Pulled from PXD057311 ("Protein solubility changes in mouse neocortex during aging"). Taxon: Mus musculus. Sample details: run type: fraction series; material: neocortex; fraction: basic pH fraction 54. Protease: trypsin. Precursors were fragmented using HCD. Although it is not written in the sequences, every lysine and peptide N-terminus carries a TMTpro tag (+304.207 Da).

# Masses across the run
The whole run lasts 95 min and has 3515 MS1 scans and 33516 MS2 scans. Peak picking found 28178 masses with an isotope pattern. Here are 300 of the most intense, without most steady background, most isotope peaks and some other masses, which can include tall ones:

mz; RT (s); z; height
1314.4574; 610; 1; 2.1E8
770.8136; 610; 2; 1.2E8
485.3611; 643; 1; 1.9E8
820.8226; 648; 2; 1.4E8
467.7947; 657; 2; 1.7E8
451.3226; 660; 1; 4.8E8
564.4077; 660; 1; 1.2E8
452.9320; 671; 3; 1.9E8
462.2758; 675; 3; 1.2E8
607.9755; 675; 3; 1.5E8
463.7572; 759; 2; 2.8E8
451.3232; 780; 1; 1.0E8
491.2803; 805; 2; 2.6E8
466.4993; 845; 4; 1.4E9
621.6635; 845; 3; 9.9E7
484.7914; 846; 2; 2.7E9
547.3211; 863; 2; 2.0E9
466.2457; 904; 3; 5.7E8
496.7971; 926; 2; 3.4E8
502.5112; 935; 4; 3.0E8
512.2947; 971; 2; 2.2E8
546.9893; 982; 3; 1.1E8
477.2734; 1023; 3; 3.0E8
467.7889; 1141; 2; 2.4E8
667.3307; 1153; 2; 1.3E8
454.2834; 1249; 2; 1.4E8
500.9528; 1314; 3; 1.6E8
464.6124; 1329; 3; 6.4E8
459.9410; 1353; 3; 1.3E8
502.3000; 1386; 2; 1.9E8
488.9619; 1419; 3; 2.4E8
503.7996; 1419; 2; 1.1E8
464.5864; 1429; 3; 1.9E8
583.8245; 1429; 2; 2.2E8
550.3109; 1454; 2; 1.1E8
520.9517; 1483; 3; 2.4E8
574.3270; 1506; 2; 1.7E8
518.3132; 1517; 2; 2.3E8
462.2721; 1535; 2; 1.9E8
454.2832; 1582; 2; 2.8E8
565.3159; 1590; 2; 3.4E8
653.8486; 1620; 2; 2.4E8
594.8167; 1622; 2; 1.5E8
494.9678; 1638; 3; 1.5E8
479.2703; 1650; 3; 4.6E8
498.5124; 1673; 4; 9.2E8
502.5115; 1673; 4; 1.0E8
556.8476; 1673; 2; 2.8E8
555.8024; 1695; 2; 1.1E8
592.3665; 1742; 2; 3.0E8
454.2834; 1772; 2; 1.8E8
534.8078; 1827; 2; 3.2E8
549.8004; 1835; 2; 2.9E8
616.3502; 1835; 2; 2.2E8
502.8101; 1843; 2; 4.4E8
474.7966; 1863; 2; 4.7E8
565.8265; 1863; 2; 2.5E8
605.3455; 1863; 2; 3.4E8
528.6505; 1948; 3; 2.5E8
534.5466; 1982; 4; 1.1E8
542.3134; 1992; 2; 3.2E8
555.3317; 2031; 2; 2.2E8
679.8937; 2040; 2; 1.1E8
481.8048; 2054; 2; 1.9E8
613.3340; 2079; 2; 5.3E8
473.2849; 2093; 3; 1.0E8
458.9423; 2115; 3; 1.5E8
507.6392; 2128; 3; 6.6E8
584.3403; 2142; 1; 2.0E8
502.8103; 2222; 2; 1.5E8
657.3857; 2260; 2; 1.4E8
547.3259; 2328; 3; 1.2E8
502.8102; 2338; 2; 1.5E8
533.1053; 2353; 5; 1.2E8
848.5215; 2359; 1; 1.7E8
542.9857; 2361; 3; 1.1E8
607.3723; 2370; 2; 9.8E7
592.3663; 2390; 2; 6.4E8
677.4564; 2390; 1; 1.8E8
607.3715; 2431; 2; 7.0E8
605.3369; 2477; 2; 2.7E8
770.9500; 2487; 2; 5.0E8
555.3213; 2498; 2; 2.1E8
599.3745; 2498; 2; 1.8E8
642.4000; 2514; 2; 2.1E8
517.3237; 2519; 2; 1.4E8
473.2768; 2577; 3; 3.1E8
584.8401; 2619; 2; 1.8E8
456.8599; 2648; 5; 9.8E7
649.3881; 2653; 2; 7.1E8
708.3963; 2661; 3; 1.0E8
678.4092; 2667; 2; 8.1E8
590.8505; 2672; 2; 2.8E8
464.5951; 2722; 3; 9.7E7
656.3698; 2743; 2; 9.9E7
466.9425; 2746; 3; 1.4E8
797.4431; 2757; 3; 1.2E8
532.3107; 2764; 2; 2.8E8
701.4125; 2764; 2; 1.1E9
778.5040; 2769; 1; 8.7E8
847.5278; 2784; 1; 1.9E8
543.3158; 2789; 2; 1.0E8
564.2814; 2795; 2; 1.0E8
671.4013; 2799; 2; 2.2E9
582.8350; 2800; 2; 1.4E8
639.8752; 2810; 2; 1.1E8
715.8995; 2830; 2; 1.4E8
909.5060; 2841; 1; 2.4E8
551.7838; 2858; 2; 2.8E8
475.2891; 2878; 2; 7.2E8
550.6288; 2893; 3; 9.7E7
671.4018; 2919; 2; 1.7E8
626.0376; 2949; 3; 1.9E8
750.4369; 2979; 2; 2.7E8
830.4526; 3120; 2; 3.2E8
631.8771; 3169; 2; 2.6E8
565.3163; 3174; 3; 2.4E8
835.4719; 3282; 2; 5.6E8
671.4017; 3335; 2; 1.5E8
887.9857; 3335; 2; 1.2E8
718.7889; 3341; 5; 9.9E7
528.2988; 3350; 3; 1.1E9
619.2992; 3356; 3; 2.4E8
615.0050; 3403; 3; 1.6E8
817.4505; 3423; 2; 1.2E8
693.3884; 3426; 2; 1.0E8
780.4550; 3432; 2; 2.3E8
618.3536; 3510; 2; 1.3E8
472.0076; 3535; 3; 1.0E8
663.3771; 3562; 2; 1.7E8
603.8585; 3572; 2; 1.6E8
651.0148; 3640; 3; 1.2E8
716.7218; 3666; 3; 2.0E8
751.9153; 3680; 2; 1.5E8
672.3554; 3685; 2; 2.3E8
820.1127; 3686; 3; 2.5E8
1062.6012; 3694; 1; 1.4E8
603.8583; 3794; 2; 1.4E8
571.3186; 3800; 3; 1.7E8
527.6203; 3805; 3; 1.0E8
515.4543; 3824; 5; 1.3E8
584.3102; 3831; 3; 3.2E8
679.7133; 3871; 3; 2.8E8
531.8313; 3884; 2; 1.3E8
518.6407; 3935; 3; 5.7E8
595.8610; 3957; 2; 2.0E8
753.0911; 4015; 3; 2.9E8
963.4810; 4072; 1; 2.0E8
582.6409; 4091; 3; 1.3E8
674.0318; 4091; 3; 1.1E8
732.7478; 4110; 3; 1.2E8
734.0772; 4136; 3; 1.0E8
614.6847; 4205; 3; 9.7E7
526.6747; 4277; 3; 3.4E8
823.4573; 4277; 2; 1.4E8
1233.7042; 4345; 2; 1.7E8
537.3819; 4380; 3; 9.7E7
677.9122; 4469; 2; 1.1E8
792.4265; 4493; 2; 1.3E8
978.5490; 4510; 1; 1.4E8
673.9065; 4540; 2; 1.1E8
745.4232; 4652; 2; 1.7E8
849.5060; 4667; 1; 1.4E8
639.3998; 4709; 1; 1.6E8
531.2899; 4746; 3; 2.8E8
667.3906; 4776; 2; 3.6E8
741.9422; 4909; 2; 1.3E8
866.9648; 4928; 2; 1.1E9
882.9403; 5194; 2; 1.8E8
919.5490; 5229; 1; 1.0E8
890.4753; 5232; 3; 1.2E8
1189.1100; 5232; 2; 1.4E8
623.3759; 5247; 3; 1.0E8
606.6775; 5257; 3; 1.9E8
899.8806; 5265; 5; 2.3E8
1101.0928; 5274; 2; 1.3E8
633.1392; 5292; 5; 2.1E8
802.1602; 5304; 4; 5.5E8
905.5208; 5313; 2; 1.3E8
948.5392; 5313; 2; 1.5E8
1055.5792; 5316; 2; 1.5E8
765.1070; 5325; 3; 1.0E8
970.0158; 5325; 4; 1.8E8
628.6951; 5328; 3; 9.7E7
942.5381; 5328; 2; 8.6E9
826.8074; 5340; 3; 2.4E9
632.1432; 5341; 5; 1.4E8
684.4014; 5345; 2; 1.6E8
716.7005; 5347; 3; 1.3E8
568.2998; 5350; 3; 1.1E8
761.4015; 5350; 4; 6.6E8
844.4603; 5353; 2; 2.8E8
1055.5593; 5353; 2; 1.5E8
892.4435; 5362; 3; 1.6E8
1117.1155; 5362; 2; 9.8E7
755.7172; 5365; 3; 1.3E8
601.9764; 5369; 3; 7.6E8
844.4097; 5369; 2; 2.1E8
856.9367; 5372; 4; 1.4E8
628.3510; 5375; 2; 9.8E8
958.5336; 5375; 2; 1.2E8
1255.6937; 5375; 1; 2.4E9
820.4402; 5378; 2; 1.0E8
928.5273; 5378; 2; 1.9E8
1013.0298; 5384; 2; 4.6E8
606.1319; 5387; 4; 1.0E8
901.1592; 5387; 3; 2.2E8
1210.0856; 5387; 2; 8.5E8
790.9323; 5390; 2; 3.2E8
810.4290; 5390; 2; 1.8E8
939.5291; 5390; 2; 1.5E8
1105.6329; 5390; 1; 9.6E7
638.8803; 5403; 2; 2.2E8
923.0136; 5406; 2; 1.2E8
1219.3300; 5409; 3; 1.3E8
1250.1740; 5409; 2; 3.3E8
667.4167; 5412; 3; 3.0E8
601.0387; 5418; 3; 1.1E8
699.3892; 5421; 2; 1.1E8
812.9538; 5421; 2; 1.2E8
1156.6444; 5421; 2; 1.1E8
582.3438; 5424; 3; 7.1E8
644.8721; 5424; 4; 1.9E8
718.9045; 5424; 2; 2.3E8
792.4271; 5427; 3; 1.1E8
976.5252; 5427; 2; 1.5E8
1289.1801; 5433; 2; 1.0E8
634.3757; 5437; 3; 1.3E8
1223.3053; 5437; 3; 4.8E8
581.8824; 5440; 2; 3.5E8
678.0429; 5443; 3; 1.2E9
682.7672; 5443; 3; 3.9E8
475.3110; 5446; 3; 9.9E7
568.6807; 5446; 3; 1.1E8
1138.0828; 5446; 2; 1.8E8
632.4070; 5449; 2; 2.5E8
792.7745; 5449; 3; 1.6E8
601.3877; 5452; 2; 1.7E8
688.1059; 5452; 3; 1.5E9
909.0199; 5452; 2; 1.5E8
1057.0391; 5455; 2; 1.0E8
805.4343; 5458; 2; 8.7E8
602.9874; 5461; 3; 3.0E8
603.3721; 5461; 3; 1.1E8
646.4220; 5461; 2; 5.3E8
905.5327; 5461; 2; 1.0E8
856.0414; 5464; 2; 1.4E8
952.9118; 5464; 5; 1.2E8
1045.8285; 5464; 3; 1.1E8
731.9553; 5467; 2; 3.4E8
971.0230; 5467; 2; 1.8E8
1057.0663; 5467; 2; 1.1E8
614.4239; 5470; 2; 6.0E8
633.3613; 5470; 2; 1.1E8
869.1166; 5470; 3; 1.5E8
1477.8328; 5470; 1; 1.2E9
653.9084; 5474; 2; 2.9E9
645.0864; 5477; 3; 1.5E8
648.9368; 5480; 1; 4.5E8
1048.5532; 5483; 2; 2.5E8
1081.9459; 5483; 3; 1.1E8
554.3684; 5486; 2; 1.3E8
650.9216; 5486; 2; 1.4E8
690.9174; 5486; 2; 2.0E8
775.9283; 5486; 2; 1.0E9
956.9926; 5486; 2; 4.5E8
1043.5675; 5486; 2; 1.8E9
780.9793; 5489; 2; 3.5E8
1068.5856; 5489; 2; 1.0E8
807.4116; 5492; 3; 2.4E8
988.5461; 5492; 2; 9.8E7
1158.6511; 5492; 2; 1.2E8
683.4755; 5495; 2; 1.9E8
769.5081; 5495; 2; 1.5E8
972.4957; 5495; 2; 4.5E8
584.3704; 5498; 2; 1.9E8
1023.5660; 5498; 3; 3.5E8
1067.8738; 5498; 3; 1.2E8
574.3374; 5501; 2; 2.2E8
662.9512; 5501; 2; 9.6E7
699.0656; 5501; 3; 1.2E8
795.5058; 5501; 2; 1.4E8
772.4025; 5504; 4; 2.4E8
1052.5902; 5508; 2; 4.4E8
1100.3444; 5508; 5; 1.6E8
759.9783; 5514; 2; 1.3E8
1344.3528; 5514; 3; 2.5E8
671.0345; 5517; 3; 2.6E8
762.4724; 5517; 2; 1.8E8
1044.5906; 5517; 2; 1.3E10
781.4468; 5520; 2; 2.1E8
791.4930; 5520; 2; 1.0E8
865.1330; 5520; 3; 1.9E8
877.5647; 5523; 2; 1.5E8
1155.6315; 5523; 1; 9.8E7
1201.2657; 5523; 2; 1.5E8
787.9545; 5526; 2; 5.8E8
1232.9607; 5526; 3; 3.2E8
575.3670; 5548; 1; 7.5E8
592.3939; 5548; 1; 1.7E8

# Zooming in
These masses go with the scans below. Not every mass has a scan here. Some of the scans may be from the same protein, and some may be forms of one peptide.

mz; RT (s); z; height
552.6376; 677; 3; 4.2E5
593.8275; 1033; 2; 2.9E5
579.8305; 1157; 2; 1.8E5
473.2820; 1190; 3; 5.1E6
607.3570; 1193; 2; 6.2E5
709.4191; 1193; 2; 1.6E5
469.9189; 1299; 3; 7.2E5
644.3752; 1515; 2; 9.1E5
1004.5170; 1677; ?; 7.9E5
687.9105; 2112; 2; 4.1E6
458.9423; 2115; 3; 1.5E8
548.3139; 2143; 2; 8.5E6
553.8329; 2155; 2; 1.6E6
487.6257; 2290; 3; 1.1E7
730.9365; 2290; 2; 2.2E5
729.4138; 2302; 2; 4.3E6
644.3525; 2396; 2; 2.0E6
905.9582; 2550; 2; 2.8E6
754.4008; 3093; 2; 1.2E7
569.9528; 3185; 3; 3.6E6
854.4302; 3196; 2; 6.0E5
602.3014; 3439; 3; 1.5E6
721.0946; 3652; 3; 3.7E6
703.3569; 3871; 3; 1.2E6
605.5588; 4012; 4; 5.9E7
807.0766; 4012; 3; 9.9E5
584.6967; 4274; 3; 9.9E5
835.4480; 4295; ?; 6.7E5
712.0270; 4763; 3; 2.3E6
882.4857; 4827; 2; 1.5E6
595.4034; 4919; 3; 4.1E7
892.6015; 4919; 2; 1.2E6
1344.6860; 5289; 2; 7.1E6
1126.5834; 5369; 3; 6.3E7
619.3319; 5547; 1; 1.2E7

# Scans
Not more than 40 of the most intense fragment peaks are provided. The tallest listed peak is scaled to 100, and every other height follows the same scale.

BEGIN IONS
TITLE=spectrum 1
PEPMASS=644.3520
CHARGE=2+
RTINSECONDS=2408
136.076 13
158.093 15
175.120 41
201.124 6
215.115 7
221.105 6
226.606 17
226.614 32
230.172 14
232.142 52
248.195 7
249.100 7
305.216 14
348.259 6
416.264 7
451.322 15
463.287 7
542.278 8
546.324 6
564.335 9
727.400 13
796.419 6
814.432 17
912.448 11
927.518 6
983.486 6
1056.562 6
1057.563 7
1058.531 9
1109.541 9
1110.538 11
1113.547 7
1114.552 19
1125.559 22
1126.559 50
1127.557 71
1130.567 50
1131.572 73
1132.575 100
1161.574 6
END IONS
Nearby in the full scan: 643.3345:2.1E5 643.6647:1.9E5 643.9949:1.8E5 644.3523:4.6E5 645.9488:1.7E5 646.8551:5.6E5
Likeliest peptide: ASTYSLEGR (high)
Labelled peaks:
232.14	y2
175.12	y1
814.43	b5
158.09	y1-NH3
305.22	tag ion
727.40	b4
136.08	Y immonium
912.45	y8
564.34	b3
1057.56	b7 M+1
215.12	y2-NH3
463.29	b2
1056.56	b7
546.32	b3-H2O
927.52	b6
796.42	b5-H2O
348.26	a1

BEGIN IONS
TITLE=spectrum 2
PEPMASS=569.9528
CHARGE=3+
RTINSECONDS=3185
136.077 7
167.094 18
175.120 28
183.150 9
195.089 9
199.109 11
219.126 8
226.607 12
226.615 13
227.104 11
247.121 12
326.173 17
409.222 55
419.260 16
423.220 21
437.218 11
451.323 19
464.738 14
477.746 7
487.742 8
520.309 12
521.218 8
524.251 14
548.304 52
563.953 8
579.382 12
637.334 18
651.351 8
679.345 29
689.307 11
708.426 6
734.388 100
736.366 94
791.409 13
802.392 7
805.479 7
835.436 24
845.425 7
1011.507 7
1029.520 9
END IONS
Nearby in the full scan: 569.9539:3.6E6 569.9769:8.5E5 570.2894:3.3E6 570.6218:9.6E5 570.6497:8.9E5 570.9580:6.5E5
Likeliest peptide: NEMGHTPLDYAR (fairly high)
Labelled peaks:
734.39	y6
736.37	b4
409.22	y3
548.30	b2
679.35	b3
175.12	y1
835.44	y7
167.09	internal GH-CO
637.33	y5
326.17	internal PLD
419.26	b1
524.25	y4
520.31	a2
199.11	internal TP
437.22	b5 2+
195.09	internal GH
1029.52	y9
651.35	a3
563.95	parent-H2O 3+
487.74	b6 2+
136.08	Y immonium
477.75	y8-H2O 2+
1011.51	y9-H2O

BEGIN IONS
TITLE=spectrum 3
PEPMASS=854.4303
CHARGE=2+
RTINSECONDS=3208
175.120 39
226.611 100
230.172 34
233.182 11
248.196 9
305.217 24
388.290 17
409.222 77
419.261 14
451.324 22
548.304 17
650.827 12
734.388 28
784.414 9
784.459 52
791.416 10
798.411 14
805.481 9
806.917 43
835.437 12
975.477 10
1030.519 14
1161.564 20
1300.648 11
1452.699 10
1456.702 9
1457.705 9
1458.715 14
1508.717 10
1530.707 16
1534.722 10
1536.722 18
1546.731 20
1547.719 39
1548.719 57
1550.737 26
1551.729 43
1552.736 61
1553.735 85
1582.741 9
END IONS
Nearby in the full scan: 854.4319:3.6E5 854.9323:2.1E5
The same neutral mass as scan 2, at another charge and at about the same time. Shared peaks include that scan's b1, b2, y1, y3, y6 and y7.
Likeliest peptide: NEMGHTPLDYAR (high)
Labelled peaks:
409.22	y3
175.12	y1
734.39	y6
305.22	tag ion
548.30	b2
419.26	b1
835.44	y7

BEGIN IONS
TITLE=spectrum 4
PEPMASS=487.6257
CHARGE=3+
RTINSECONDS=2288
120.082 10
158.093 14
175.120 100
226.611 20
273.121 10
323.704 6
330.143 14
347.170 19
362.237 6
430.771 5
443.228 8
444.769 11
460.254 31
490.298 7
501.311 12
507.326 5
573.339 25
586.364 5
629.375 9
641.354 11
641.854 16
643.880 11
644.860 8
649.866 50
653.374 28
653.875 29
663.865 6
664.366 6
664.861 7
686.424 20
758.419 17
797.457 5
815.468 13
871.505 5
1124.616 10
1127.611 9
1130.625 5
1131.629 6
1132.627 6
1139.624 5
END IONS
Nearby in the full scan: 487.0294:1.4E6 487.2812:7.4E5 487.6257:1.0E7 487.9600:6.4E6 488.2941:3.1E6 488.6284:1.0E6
Likeliest peptide: GQRELIIGDR (high)
Labelled peaks:
175.12	y1
460.25	y4
573.34	y5
686.42	y6
347.17	y3
758.42	b4-NH3
158.09	y1-NH3
330.14	y3-NH3
815.47	y7
501.31	b6 2+
643.88	b9 2+
444.77	b5 2+
273.12	y2-NH3
629.38	b3-NH3
443.23	y4-NH3
490.30	b2
323.70	b3 2+
362.24	b1
871.51	b5-NH3
797.46	y7-H2O
586.36	b8 2+

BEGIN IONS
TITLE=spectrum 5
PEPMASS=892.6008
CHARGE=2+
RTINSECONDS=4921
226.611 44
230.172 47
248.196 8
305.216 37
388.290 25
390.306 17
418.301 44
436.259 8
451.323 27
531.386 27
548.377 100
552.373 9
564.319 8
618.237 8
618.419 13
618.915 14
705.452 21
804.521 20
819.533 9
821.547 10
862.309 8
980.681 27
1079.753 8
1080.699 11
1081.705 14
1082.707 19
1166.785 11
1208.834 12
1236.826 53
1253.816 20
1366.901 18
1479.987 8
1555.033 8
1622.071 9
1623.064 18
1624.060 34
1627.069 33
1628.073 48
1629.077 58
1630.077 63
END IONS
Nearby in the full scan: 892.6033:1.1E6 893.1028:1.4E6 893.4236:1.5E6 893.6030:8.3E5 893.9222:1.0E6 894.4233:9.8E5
Likeliest peptide: LLSSVKPK (high)
Labelled peaks:
548.38	y2
1236.83	b6
418.30	b1
305.22	tag ion
451.32	y1
980.68	y3
531.39	b2
705.45	b4
804.52	b5
1253.82	y6
1366.90	y7
390.31	a1
618.92	b6 2+
618.42	b3
1208.83	a6
1166.79	y5
1079.75	y4

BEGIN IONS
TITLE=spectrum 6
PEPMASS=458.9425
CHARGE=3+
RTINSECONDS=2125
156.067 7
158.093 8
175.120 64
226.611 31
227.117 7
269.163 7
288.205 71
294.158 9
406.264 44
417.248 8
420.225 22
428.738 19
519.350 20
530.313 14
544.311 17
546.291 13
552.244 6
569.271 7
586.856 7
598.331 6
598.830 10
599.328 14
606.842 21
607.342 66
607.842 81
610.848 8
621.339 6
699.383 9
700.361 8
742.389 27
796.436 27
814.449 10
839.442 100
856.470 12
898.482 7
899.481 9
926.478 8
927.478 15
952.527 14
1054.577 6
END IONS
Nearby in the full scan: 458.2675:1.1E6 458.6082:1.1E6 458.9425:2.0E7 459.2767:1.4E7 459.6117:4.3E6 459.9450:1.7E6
Likeliest peptide: TIPGREELR (high)
Labelled peaks:
839.44	y7-NH3
288.21	y2
175.12	y1
406.26	b1
742.39	y6-NH3
420.23	y7-NH3 2+
519.35	b2
428.74	y7 2+
544.31	b7 2+
952.53	y8-NH3
546.29	y4
856.47	y7
417.25	y3
158.09	y1-NH3
569.27	internal PGREE

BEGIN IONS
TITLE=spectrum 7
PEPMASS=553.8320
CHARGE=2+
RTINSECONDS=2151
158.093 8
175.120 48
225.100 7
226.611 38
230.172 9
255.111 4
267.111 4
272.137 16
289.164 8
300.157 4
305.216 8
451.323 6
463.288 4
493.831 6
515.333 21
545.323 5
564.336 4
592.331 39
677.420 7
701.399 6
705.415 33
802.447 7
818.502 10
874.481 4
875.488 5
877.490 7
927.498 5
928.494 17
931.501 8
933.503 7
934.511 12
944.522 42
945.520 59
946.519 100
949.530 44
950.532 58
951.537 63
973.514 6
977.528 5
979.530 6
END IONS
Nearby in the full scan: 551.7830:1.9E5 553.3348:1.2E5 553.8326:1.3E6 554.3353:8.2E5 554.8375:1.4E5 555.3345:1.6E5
Likeliest peptide: TGELINR (high)
Labelled peaks:
175.12	y1
592.33	b3
705.42	b4
515.33	y4
272.14	y2-NH3
818.50	b5
289.16	y2
158.09	y1-NH3
305.22	tag ion
677.42	a4
701.40	y6
545.32	parent-NH3 2+
300.16	internal GEL
463.29	b2
564.34	a3

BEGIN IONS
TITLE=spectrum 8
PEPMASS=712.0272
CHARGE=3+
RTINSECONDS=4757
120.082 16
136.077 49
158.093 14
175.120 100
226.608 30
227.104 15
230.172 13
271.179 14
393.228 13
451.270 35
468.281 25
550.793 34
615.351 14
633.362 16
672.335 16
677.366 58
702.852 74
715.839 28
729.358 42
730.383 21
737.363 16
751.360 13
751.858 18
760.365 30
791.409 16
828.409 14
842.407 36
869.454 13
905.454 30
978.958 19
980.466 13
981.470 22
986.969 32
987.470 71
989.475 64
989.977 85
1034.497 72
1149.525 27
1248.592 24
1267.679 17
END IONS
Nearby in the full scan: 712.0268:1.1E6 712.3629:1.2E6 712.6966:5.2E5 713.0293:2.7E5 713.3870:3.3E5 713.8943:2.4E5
Likeliest peptide: YFDRVDENNPEYLR (high)
Labelled peaks:
175.12	y1
702.85	y11 2+
1034.50	y8
677.37	y5
136.08	Y immonium
729.36	b9 2+
842.41	b11 2+
451.27	y3
550.79	b6 2+
760.37	y12 2+
905.45	y7
1149.53	y9
468.28	b1
1248.59	y10
730.38	b3
751.86	y12-NH3 2+
672.34	b8 2+
120.08	F immonium
791.41	y6
227.10	internal PE
615.35	b2
271.18	y2-NH3
158.09	y1-NH3
869.45	b4-NH3
751.36	y12-H2O 2+

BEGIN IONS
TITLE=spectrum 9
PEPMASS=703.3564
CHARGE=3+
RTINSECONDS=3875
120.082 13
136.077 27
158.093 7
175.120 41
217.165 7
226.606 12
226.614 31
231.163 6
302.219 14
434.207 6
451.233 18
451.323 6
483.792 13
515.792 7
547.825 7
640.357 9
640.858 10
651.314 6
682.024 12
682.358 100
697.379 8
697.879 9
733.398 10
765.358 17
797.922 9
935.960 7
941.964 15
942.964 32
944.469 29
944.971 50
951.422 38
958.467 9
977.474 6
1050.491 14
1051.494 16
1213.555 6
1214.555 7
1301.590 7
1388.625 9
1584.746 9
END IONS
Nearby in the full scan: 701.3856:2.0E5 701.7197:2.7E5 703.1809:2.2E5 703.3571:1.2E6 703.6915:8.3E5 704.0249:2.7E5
Likeliest peptide: RM[Oxidation]ISSYVGENAEFER (high)
Labelled peaks:
175.12	y1
951.42	y8
136.08	Y immonium
451.23	y3
765.36	y6
1051.49	y9 M+1
1050.49	y9
120.08	F immonium
682.02	parent-CH4SO 3+
958.47	b14-H2O 2+
1214.56	y10 M+1
158.09	y1-NH3
651.31	y5
434.21	y3-NH3
1213.56	y10
231.16	b1 2+

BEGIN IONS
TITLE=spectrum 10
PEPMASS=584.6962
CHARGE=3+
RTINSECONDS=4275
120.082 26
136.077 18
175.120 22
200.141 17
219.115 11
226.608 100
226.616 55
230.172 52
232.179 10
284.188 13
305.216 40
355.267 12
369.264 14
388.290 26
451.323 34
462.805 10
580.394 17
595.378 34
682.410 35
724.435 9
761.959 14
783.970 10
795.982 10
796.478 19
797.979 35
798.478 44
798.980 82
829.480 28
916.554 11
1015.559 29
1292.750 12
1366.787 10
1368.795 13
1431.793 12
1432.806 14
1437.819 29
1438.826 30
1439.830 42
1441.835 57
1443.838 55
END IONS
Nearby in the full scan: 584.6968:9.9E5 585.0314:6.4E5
Likeliest peptide: KWFSGSK (high)
Labelled peaks:
305.22	tag ion
682.41	y4
595.38	y3
451.32	y1
1015.56	y6
829.48	y5
120.08	F immonium
369.26	b1 2+

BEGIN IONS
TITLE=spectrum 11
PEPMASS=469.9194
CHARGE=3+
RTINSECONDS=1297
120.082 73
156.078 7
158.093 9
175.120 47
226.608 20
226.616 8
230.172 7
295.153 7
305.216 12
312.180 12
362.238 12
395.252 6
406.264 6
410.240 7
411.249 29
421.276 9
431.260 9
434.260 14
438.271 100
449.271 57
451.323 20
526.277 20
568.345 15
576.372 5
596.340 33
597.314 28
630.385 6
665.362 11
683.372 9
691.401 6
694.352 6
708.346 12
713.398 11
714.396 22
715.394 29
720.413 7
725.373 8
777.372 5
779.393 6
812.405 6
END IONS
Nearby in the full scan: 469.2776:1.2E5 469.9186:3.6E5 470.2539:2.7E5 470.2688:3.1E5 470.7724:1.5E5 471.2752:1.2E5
Likeliest peptide: GSFSQADVHR (high)
Labelled peaks:
120.08	F immonium
449.27	b2
175.12	y1
596.34	b3
411.25	y3
597.31	y5
526.28	y4
568.35	a3
312.18	y2
362.24	b1
305.22	tag ion
708.35	y6-NH3
665.36	b4-H2O
683.37	b4
421.28	a2
431.26	b2-H2O
158.09	y1-NH3
725.37	y6
295.15	y2-NH3
812.41	y7

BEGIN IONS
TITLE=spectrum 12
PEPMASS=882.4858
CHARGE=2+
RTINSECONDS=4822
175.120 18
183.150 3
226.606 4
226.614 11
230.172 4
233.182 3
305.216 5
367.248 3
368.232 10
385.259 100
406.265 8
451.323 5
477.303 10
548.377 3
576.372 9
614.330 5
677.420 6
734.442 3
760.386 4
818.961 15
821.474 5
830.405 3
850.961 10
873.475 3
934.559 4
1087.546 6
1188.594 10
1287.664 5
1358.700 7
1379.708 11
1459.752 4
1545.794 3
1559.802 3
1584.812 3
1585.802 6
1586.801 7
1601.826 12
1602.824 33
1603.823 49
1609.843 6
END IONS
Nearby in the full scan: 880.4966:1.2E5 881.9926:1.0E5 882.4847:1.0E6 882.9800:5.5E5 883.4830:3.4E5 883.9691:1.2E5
Likeliest peptide: TAVTGSLSENDPLR (high)
Labelled peaks:
385.26	y3
175.12	y1
1379.71	b11
368.23	y3-NH3
477.30	b2
1188.59	y11
576.37	b3
406.27	b1
1358.70	y13
677.42	b4
1087.55	y10
614.33	y5
1287.66	y12
305.22	tag ion
821.47	b6
934.56	b7
830.41	y7
367.25	y3-H2O
873.48	parent-H2O 2+
548.38	a3
734.44	b5

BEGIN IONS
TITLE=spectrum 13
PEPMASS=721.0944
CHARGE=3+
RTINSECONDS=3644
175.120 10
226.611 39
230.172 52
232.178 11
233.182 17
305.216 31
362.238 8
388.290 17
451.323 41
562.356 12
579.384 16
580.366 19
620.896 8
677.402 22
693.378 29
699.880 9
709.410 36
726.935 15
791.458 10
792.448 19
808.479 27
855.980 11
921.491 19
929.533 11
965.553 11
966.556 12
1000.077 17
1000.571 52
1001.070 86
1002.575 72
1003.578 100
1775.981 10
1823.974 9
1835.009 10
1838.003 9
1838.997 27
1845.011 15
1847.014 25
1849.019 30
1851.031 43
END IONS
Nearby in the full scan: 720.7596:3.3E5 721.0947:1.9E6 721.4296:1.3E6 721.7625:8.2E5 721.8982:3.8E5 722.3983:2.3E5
Likeliest peptide: GTTEVEKVEEK (high)
Labelled peaks:
451.32	y1
709.41	y3
305.22	tag ion
693.38	b4
808.48	y4
677.40	b7 2+
580.37	y2
921.49	b6
792.45	b5
726.94	b8 2+
562.36	y2-H2O
855.98	b10 2+
791.46	b9 2+
620.90	y5 2+
362.24	b1

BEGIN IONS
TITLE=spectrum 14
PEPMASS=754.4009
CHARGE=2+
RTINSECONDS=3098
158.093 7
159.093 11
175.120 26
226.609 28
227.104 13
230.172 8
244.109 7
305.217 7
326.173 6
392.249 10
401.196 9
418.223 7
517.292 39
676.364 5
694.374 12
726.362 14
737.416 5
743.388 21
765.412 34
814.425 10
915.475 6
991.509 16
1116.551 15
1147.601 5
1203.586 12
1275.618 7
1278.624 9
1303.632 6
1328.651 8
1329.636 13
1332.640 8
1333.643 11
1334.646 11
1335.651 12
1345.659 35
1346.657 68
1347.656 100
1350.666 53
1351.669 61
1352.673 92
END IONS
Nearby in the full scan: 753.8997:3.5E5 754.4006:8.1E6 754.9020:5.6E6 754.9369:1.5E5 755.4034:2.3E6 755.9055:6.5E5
Likeliest peptide: SGGSTAPEVGWR (high)
Labelled peaks:
517.29	y4
765.41	b6
175.12	y1
743.39	y6
991.51	b8
1116.55	y11
726.36	y6-NH3
694.37	b5
159.09	W immonium
814.43	y7
392.25	b1
401.20	y3-NH3
418.22	y3
305.22	tag ion
158.09	y1-NH3
326.17	internal PEV
915.48	y8
737.42	a6
676.36	b5-H2O
1147.60	b10

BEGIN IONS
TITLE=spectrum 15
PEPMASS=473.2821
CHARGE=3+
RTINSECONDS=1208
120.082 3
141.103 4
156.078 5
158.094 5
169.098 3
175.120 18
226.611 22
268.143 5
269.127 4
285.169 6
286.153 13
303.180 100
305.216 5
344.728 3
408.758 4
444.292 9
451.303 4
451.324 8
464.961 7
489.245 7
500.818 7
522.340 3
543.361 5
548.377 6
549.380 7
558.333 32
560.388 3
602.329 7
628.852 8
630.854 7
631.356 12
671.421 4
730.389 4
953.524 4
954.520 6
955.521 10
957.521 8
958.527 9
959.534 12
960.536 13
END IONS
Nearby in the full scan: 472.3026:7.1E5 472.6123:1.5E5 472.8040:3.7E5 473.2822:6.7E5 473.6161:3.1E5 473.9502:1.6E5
Likeliest peptide: RVQQLADQR (high)
Labelled peaks:
303.18	y2
558.33	b7 2+
175.12	y1
286.15	y2-NH3
958.53	y8 M+1
957.52	y8
489.25	y4
602.33	y5
500.82	b6 2+
285.17	y2-H2O
158.09	y1-NH3
543.36	b2-NH3
305.22	tag ion
730.39	y6
671.42	b3-NH3
408.76	b4 2+
344.73	b3 2+
560.39	b2

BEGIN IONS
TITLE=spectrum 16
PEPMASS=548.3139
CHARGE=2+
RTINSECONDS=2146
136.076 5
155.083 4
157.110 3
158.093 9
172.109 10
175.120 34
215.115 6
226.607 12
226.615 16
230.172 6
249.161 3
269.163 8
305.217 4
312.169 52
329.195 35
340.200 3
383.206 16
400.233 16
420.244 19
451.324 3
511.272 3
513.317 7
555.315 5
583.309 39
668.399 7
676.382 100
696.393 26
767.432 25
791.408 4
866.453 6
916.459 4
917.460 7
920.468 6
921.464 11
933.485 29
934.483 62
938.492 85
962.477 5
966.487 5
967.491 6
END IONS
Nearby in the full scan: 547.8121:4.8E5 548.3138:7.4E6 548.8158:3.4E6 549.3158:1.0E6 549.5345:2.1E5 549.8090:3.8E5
Likeliest peptide: DYIAPGR (high)
Labelled peaks:
676.38	y6
312.17	y3-NH3
583.31	b2
329.20	y3
175.12	y1
696.39	b3
767.43	b4
420.24	b1
383.21	y4-NH3
400.23	y4
158.09	y1-NH3
668.40	a3
513.32	y5
215.12	y2-NH3
555.32	a2
136.08	Y immonium
305.22	tag ion
155.08	internal PG
157.11	y1-H2O

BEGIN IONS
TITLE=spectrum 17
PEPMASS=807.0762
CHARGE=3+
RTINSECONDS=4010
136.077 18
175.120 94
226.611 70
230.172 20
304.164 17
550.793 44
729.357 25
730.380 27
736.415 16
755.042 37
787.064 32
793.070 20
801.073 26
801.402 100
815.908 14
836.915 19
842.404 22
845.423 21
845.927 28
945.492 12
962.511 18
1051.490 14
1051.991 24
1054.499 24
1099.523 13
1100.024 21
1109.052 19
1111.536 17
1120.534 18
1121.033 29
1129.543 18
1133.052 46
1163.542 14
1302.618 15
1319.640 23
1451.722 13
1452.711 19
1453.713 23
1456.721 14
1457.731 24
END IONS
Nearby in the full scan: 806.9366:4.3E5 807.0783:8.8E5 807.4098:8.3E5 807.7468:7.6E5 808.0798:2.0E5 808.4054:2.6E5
Compared with scan 8, the neutral mass is about 285.15 Da heavier. The peaks in common include scan 8's b3, b6 2+, b9 2+, b11 2+ and y1. Shifted by that mass, divided by the ion's charge: scan 8's y3 to 736.42 (y5 here), y5 to 962.51 (y7 here), y8 to 1319.64 (y10 here), y11 2+ to 845.42 (y13 2+ here).
Likeliest peptide: YFDRVDENNPEYLRER (fairly high)
Labelled peaks:
801.40	parent-NH3 3+
175.12	y1
550.79	b6 2+
845.93	y13 2+ M+1
730.38	b3
801.07	parent-H2O 3+
729.36	b9 2+
1319.64	y10
842.40	b11 2+
845.42	y13 2+
836.92	y13-NH3 2+
136.08	Y immonium
962.51	y7
304.16	y2
736.42	y5
1302.62	y10-NH3
945.49	y7-NH3

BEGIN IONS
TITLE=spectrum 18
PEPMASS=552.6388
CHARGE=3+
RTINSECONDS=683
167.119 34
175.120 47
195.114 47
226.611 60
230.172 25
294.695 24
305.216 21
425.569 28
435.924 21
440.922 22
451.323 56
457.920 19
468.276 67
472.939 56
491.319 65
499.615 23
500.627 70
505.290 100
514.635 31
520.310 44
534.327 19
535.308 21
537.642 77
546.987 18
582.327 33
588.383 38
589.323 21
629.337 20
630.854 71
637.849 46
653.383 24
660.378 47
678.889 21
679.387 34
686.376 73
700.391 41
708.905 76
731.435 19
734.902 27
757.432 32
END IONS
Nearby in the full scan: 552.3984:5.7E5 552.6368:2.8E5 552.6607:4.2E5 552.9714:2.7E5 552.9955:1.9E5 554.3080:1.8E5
Likeliest peptide: EGTSSSSQHK (low)
Labelled peaks:
451.32	y1
588.38	y2
294.70	y2 2+
305.22	tag ion

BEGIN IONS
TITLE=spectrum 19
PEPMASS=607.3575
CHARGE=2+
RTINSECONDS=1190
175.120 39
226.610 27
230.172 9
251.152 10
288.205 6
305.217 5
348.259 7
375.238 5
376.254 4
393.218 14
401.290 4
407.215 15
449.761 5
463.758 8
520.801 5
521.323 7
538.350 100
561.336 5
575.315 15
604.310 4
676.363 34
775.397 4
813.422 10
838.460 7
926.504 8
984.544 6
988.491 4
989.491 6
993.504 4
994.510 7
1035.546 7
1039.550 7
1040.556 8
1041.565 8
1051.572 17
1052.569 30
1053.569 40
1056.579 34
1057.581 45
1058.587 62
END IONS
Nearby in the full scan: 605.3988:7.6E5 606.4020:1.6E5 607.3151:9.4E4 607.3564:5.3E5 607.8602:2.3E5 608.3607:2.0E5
Likeliest peptide: AGQDHLLR (high)
Labelled peaks:
538.35	y4
175.12	y1
676.36	b4
407.22	b5 2+
813.42	b5
926.50	b6
463.76	b6 2+
348.26	a1
521.32	y4-NH3
838.46	y7
288.21	y2
305.22	tag ion
561.34	b3
376.25	b1
401.29	y3

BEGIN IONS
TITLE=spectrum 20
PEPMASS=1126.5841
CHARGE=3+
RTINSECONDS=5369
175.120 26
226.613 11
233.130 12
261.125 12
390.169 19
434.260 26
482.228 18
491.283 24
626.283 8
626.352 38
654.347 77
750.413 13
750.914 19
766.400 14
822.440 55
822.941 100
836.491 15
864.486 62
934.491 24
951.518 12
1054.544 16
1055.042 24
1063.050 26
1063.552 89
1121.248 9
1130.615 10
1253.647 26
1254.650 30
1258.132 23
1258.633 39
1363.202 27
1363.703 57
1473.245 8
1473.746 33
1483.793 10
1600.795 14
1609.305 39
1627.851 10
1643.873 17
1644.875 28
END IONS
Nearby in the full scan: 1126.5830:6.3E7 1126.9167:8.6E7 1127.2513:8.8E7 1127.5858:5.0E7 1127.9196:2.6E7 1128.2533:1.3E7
Likeliest peptide: EGYPLPYEPPATDGSPGPTPVPAPGPGSGRR (fairly high)
Labelled peaks:
822.94	y18 2+ M+1
654.35	b3
864.49	b5
822.44	y18 2+
626.35	a3
1254.65	b8 M+1
1644.88	y18 M+1
1063.05	y23 2+
175.12	y1
1253.65	b8
434.26	b1
491.28	b2
934.49	y10-NH3
1055.04	y23-NH3 2+ M+1
750.91	y16 2+ M+1
390.17	internal PYE
482.23	internal PPATD
1643.87	y18
1054.54	y23-NH3 2+
836.49	a5
766.40	y8-NH3
750.41	y16 2+
951.52	y10
233.13	internal YP-CO
261.13	internal YP
1130.62	y12-NH3

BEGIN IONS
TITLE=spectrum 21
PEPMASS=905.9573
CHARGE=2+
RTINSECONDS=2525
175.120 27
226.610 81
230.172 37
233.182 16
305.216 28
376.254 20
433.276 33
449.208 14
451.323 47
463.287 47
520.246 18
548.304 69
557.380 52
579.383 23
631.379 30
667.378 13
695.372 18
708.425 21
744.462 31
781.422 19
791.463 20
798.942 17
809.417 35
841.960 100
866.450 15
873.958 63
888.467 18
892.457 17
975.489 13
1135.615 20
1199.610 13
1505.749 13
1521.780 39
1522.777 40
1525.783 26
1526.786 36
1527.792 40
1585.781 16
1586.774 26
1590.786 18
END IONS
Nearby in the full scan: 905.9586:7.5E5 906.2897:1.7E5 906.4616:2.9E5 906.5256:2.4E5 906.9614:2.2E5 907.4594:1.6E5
Likeliest peptide: QDFNM[Oxidation]M[Oxidation]EQK (high)
Labelled peaks:
548.30	b2
873.96	parent-CH4SO 2+
451.32	y1
809.42	b4
433.28	b1
305.22	tag ion
579.38	y2
708.43	y3
791.46	y4-CH4SO
781.42	a4
695.37	b3
892.46	b5-CH4SO
667.38	a3
1199.61	y7-CH4SO

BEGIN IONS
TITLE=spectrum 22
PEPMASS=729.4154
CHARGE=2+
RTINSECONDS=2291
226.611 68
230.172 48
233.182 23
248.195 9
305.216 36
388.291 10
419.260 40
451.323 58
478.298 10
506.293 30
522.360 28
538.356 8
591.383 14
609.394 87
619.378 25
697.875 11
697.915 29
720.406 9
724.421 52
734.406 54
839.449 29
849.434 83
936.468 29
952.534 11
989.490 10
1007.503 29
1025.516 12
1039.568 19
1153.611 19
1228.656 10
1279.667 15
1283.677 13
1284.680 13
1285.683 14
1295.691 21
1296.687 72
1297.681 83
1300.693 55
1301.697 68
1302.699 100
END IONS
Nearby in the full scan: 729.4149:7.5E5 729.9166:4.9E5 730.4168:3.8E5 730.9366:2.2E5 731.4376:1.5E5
Likeliest peptide: NSLDDSAK (high)
Labelled peaks:
609.39	y3
849.43	b5
451.32	y1
734.41	b4
724.42	y4
419.26	b1
305.22	tag ion
506.29	b2
839.45	y5
936.47	b6
1007.50	b7
522.36	y2
619.38	b3
1039.57	y7
591.38	a3
952.53	y6
989.49	b7-H2O
478.30	a2
720.41	parent-H2O 2+

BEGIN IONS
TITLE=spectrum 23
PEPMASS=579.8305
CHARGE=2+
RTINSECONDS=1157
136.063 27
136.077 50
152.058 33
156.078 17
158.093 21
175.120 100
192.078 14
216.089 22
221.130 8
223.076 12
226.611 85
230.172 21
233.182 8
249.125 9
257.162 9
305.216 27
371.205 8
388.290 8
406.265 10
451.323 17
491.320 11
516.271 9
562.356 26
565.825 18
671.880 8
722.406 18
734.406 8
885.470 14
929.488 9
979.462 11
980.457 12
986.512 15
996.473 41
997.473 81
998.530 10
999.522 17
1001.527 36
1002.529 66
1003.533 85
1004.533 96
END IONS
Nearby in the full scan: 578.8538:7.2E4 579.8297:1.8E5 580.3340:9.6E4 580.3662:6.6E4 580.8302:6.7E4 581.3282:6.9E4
Likeliest peptide: TTQSYVR (high)
Labelled peaks:
175.12	y1
136.08	Y immonium
305.22	tag ion
158.09	y1-NH3
722.41	b4
885.47	b5
406.27	b1
257.16	y2-NH3

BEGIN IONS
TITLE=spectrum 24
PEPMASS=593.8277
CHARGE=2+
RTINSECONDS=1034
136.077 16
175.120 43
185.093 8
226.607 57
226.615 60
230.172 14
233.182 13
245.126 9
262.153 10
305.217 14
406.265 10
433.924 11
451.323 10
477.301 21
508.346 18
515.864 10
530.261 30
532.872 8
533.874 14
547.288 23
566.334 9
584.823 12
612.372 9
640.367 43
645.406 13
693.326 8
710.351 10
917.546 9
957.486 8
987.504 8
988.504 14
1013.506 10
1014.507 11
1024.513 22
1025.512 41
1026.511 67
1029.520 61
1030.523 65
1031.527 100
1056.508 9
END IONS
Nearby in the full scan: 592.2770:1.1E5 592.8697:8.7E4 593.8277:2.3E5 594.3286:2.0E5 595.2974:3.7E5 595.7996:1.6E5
Likeliest peptide: TAYPSTSR (high)
Labelled peaks:
640.37	b3
175.12	y1
530.26	y5-NH3
547.29	y5
477.30	b2
136.08	Y immonium
305.22	tag ion
584.82	parent-H2O 2+
262.15	y2
710.35	y6
406.27	b1
245.13	y2-NH3
612.37	a3
693.33	y6-NH3

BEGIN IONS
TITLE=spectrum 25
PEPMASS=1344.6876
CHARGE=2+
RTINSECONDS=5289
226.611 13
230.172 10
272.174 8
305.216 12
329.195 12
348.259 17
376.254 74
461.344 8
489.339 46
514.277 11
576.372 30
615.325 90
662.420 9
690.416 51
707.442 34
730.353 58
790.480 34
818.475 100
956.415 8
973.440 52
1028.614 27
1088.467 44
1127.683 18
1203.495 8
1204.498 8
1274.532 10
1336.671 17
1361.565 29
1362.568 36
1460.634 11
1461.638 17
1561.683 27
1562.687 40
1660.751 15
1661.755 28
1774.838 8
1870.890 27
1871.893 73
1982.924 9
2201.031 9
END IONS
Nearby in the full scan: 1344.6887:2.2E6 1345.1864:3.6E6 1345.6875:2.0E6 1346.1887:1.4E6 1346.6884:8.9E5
Likeliest peptide: ALSNQPIVTVSADDQDDTANGPR (high)
Labelled peaks:
818.48	b5
615.33	y6
376.25	b1
730.35	y7
973.44	y9
690.42	b4
489.34	b2
1088.47	y10
1562.69	y15 M+1
1362.57	y13 M+1
790.48	a5
576.37	b3
1361.57	y13
1661.76	y16 M+1
1561.68	y15
1870.89	y18
1028.61	b7
1127.68	b8
348.26	a1
1461.64	y14 M+1
1660.75	y16
305.22	tag ion
329.20	y3
1460.63	y14
514.28	y5
1274.53	y12
662.42	a4
956.42	y9-NH3
461.34	a2
1204.50	y11 M+1
272.17	y2
1203.50	y11

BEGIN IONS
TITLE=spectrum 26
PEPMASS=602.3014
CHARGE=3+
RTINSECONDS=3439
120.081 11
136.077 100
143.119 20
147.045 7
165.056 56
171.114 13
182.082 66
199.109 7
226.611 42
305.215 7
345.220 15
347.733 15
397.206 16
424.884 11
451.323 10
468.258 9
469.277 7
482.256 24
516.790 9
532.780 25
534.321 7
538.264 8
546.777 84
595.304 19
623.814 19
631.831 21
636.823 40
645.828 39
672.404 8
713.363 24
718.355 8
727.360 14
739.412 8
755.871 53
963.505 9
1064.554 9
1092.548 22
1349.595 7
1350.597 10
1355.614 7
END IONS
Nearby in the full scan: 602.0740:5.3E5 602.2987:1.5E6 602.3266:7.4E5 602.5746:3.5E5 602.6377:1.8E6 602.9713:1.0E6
Likeliest peptide: YRDSHEPTYGIY (high)
Labelled peaks:
136.08	Y immonium
546.78	b6 2+
182.08	y1
755.87	b10 2+
636.82	b8-H2O 2+
645.83	b8 2+
482.26	b5 2+
713.36	y6
1092.55	b6
143.12	internal GI-CO
595.30	b7 2+
727.36	b9 2+
171.11	internal GI
1064.55	a6
963.51	b5
718.36	b9-H2O 2+
538.26	b6-NH3 2+
739.41	b3
199.11	internal PT
305.22	tag ion

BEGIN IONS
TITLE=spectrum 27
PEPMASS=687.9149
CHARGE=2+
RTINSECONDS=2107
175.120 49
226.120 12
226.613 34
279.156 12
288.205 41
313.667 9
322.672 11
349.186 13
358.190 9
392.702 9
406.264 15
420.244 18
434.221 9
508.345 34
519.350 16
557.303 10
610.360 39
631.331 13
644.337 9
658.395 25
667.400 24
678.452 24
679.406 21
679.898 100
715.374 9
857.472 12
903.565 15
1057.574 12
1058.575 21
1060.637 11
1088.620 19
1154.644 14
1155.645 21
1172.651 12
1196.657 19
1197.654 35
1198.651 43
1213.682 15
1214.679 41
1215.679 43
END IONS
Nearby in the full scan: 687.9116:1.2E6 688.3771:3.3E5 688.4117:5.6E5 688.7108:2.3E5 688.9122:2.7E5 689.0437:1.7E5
The same neutral mass as scan 6, in a different charge state and at about the same time. Shared peaks include scan 6's b1, b2, y1 and y2.
Likeliest peptide: TIPGREELR (fairly high)
Labelled peaks:
175.12	y1
288.21	y2
519.35	b2
406.26	b1

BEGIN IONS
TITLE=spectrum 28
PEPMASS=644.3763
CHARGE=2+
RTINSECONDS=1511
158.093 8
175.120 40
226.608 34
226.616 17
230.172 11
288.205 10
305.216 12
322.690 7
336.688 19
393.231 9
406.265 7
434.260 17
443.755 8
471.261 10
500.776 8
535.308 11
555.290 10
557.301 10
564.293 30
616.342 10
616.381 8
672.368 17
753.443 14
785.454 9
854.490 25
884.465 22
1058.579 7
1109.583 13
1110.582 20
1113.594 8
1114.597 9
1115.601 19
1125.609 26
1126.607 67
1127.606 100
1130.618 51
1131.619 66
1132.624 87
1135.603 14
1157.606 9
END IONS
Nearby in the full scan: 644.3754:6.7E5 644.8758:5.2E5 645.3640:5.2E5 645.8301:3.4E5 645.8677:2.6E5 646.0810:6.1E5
Likeliest peptide: ETHLTNLR (high)
Labelled peaks:
175.12	y1
854.49	y7
434.26	b1
672.37	b3
753.44	y6
305.22	tag ion
535.31	b2
288.21	y2
393.23	b4 2+
785.45	b4
616.38	y5
500.78	b6 2+
158.09	y1-NH3
443.76	b5 2+
406.27	a1

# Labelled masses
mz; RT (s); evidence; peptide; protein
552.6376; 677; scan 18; EGTSSSSQHK (uncertain); Fmn1, if the peptide is right
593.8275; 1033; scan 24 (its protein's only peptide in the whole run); TAYPSTSR; Peg3 (rests on one peptide)
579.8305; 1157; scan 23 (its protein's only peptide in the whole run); TTQSYVR; Bdnf (rests on one peptide)
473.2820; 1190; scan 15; RVQQLADQR; Uap1l1
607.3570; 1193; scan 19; AGQDHLLR; Uap1l1
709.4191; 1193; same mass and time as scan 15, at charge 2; RVQQLADQR; Uap1l1
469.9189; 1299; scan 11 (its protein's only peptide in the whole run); GSFSQADVHR; Rela (rests on one peptide)
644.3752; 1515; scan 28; ETHLTNLR; Erc1
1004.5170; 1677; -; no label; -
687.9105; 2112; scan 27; TIPGREELR; Dlgap3
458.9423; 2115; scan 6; TIPGREELR; Dlgap3
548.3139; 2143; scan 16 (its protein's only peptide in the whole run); DYIAPGR; Hp (rests on one peptide)
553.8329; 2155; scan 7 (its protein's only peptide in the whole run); TGELINR; Abcb10 (rests on one peptide)
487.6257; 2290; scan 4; GQRELIIGDR; Atp5f1a
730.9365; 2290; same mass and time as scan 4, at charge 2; GQRELIIGDR; Atp5f1a
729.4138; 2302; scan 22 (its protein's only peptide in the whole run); NSLDDSAK; Spcs2 (rests on one peptide)
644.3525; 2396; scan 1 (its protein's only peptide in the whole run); ASTYSLEGR; Nhsl1 (rests on one peptide)
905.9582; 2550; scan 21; QDFNM[Oxidation]M[Oxidation]EQK; Add1
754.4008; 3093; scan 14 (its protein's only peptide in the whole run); SGGSTAPEVGWR; Kcnb1 (rests on one peptide)
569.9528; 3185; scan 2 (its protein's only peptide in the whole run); NEMGHTPLDYAR; Clpb (rests on one peptide)
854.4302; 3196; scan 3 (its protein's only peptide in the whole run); NEMGHTPLDYAR; Clpb (rests on one peptide)
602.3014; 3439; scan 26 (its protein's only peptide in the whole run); YRDSHEPTYGIY; Mrpl38 (rests on one peptide)
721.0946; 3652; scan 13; GTTEVEKVEEK; Chd4
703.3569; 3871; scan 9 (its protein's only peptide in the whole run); RM[Oxidation]ISSYVGENAEFER; Oxct1 (rests on one peptide)
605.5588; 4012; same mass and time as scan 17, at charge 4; YFDRVDENNPEYLRER; Add1
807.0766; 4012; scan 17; YFDRVDENNPEYLRER; Add1
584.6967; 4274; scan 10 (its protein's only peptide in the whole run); KWFSGSK; Trappc8 (rests on one peptide)
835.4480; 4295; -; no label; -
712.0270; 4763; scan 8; YFDRVDENNPEYLR; Add1
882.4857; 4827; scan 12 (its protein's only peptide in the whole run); TAVTGSLSENDPLR; Ngdn (rests on one peptide)
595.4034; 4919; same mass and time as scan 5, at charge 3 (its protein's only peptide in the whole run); LLSSVKPK; Synrg (rests on one peptide)
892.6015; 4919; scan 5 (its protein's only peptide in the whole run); LLSSVKPK; Synrg (rests on one peptide)
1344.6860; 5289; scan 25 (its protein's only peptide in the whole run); ALSNQPIVTVSADDQDDTANGPR; Cdh11 (rests on one peptide)
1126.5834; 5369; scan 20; EGYPLPYEPPATDGSPGPTPVPAPGPGSGRR; Dlgap3
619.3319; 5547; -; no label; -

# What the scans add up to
- Scans 6, 20 and 27: 2 peptides of Disks large-associated protein 3 (Dlgap3, Q6PFD5). These scans cover residues 613-621 and 739-769 of its 977 residues.
- Scans 8, 17 and 21: 3 peptides of Alpha-adducin (Add1, Q9QYC0). These scans cover residues 24-39 and 47-55 of its 735 residues.
- Scans 15 and 19: 2 peptides of UDP-N-acetylhexosamine pyrophosphorylase-like protein 1 (Uap1l1, Q3TW96). These scans cover residues 14-21 and 148-156 of its 507 residues.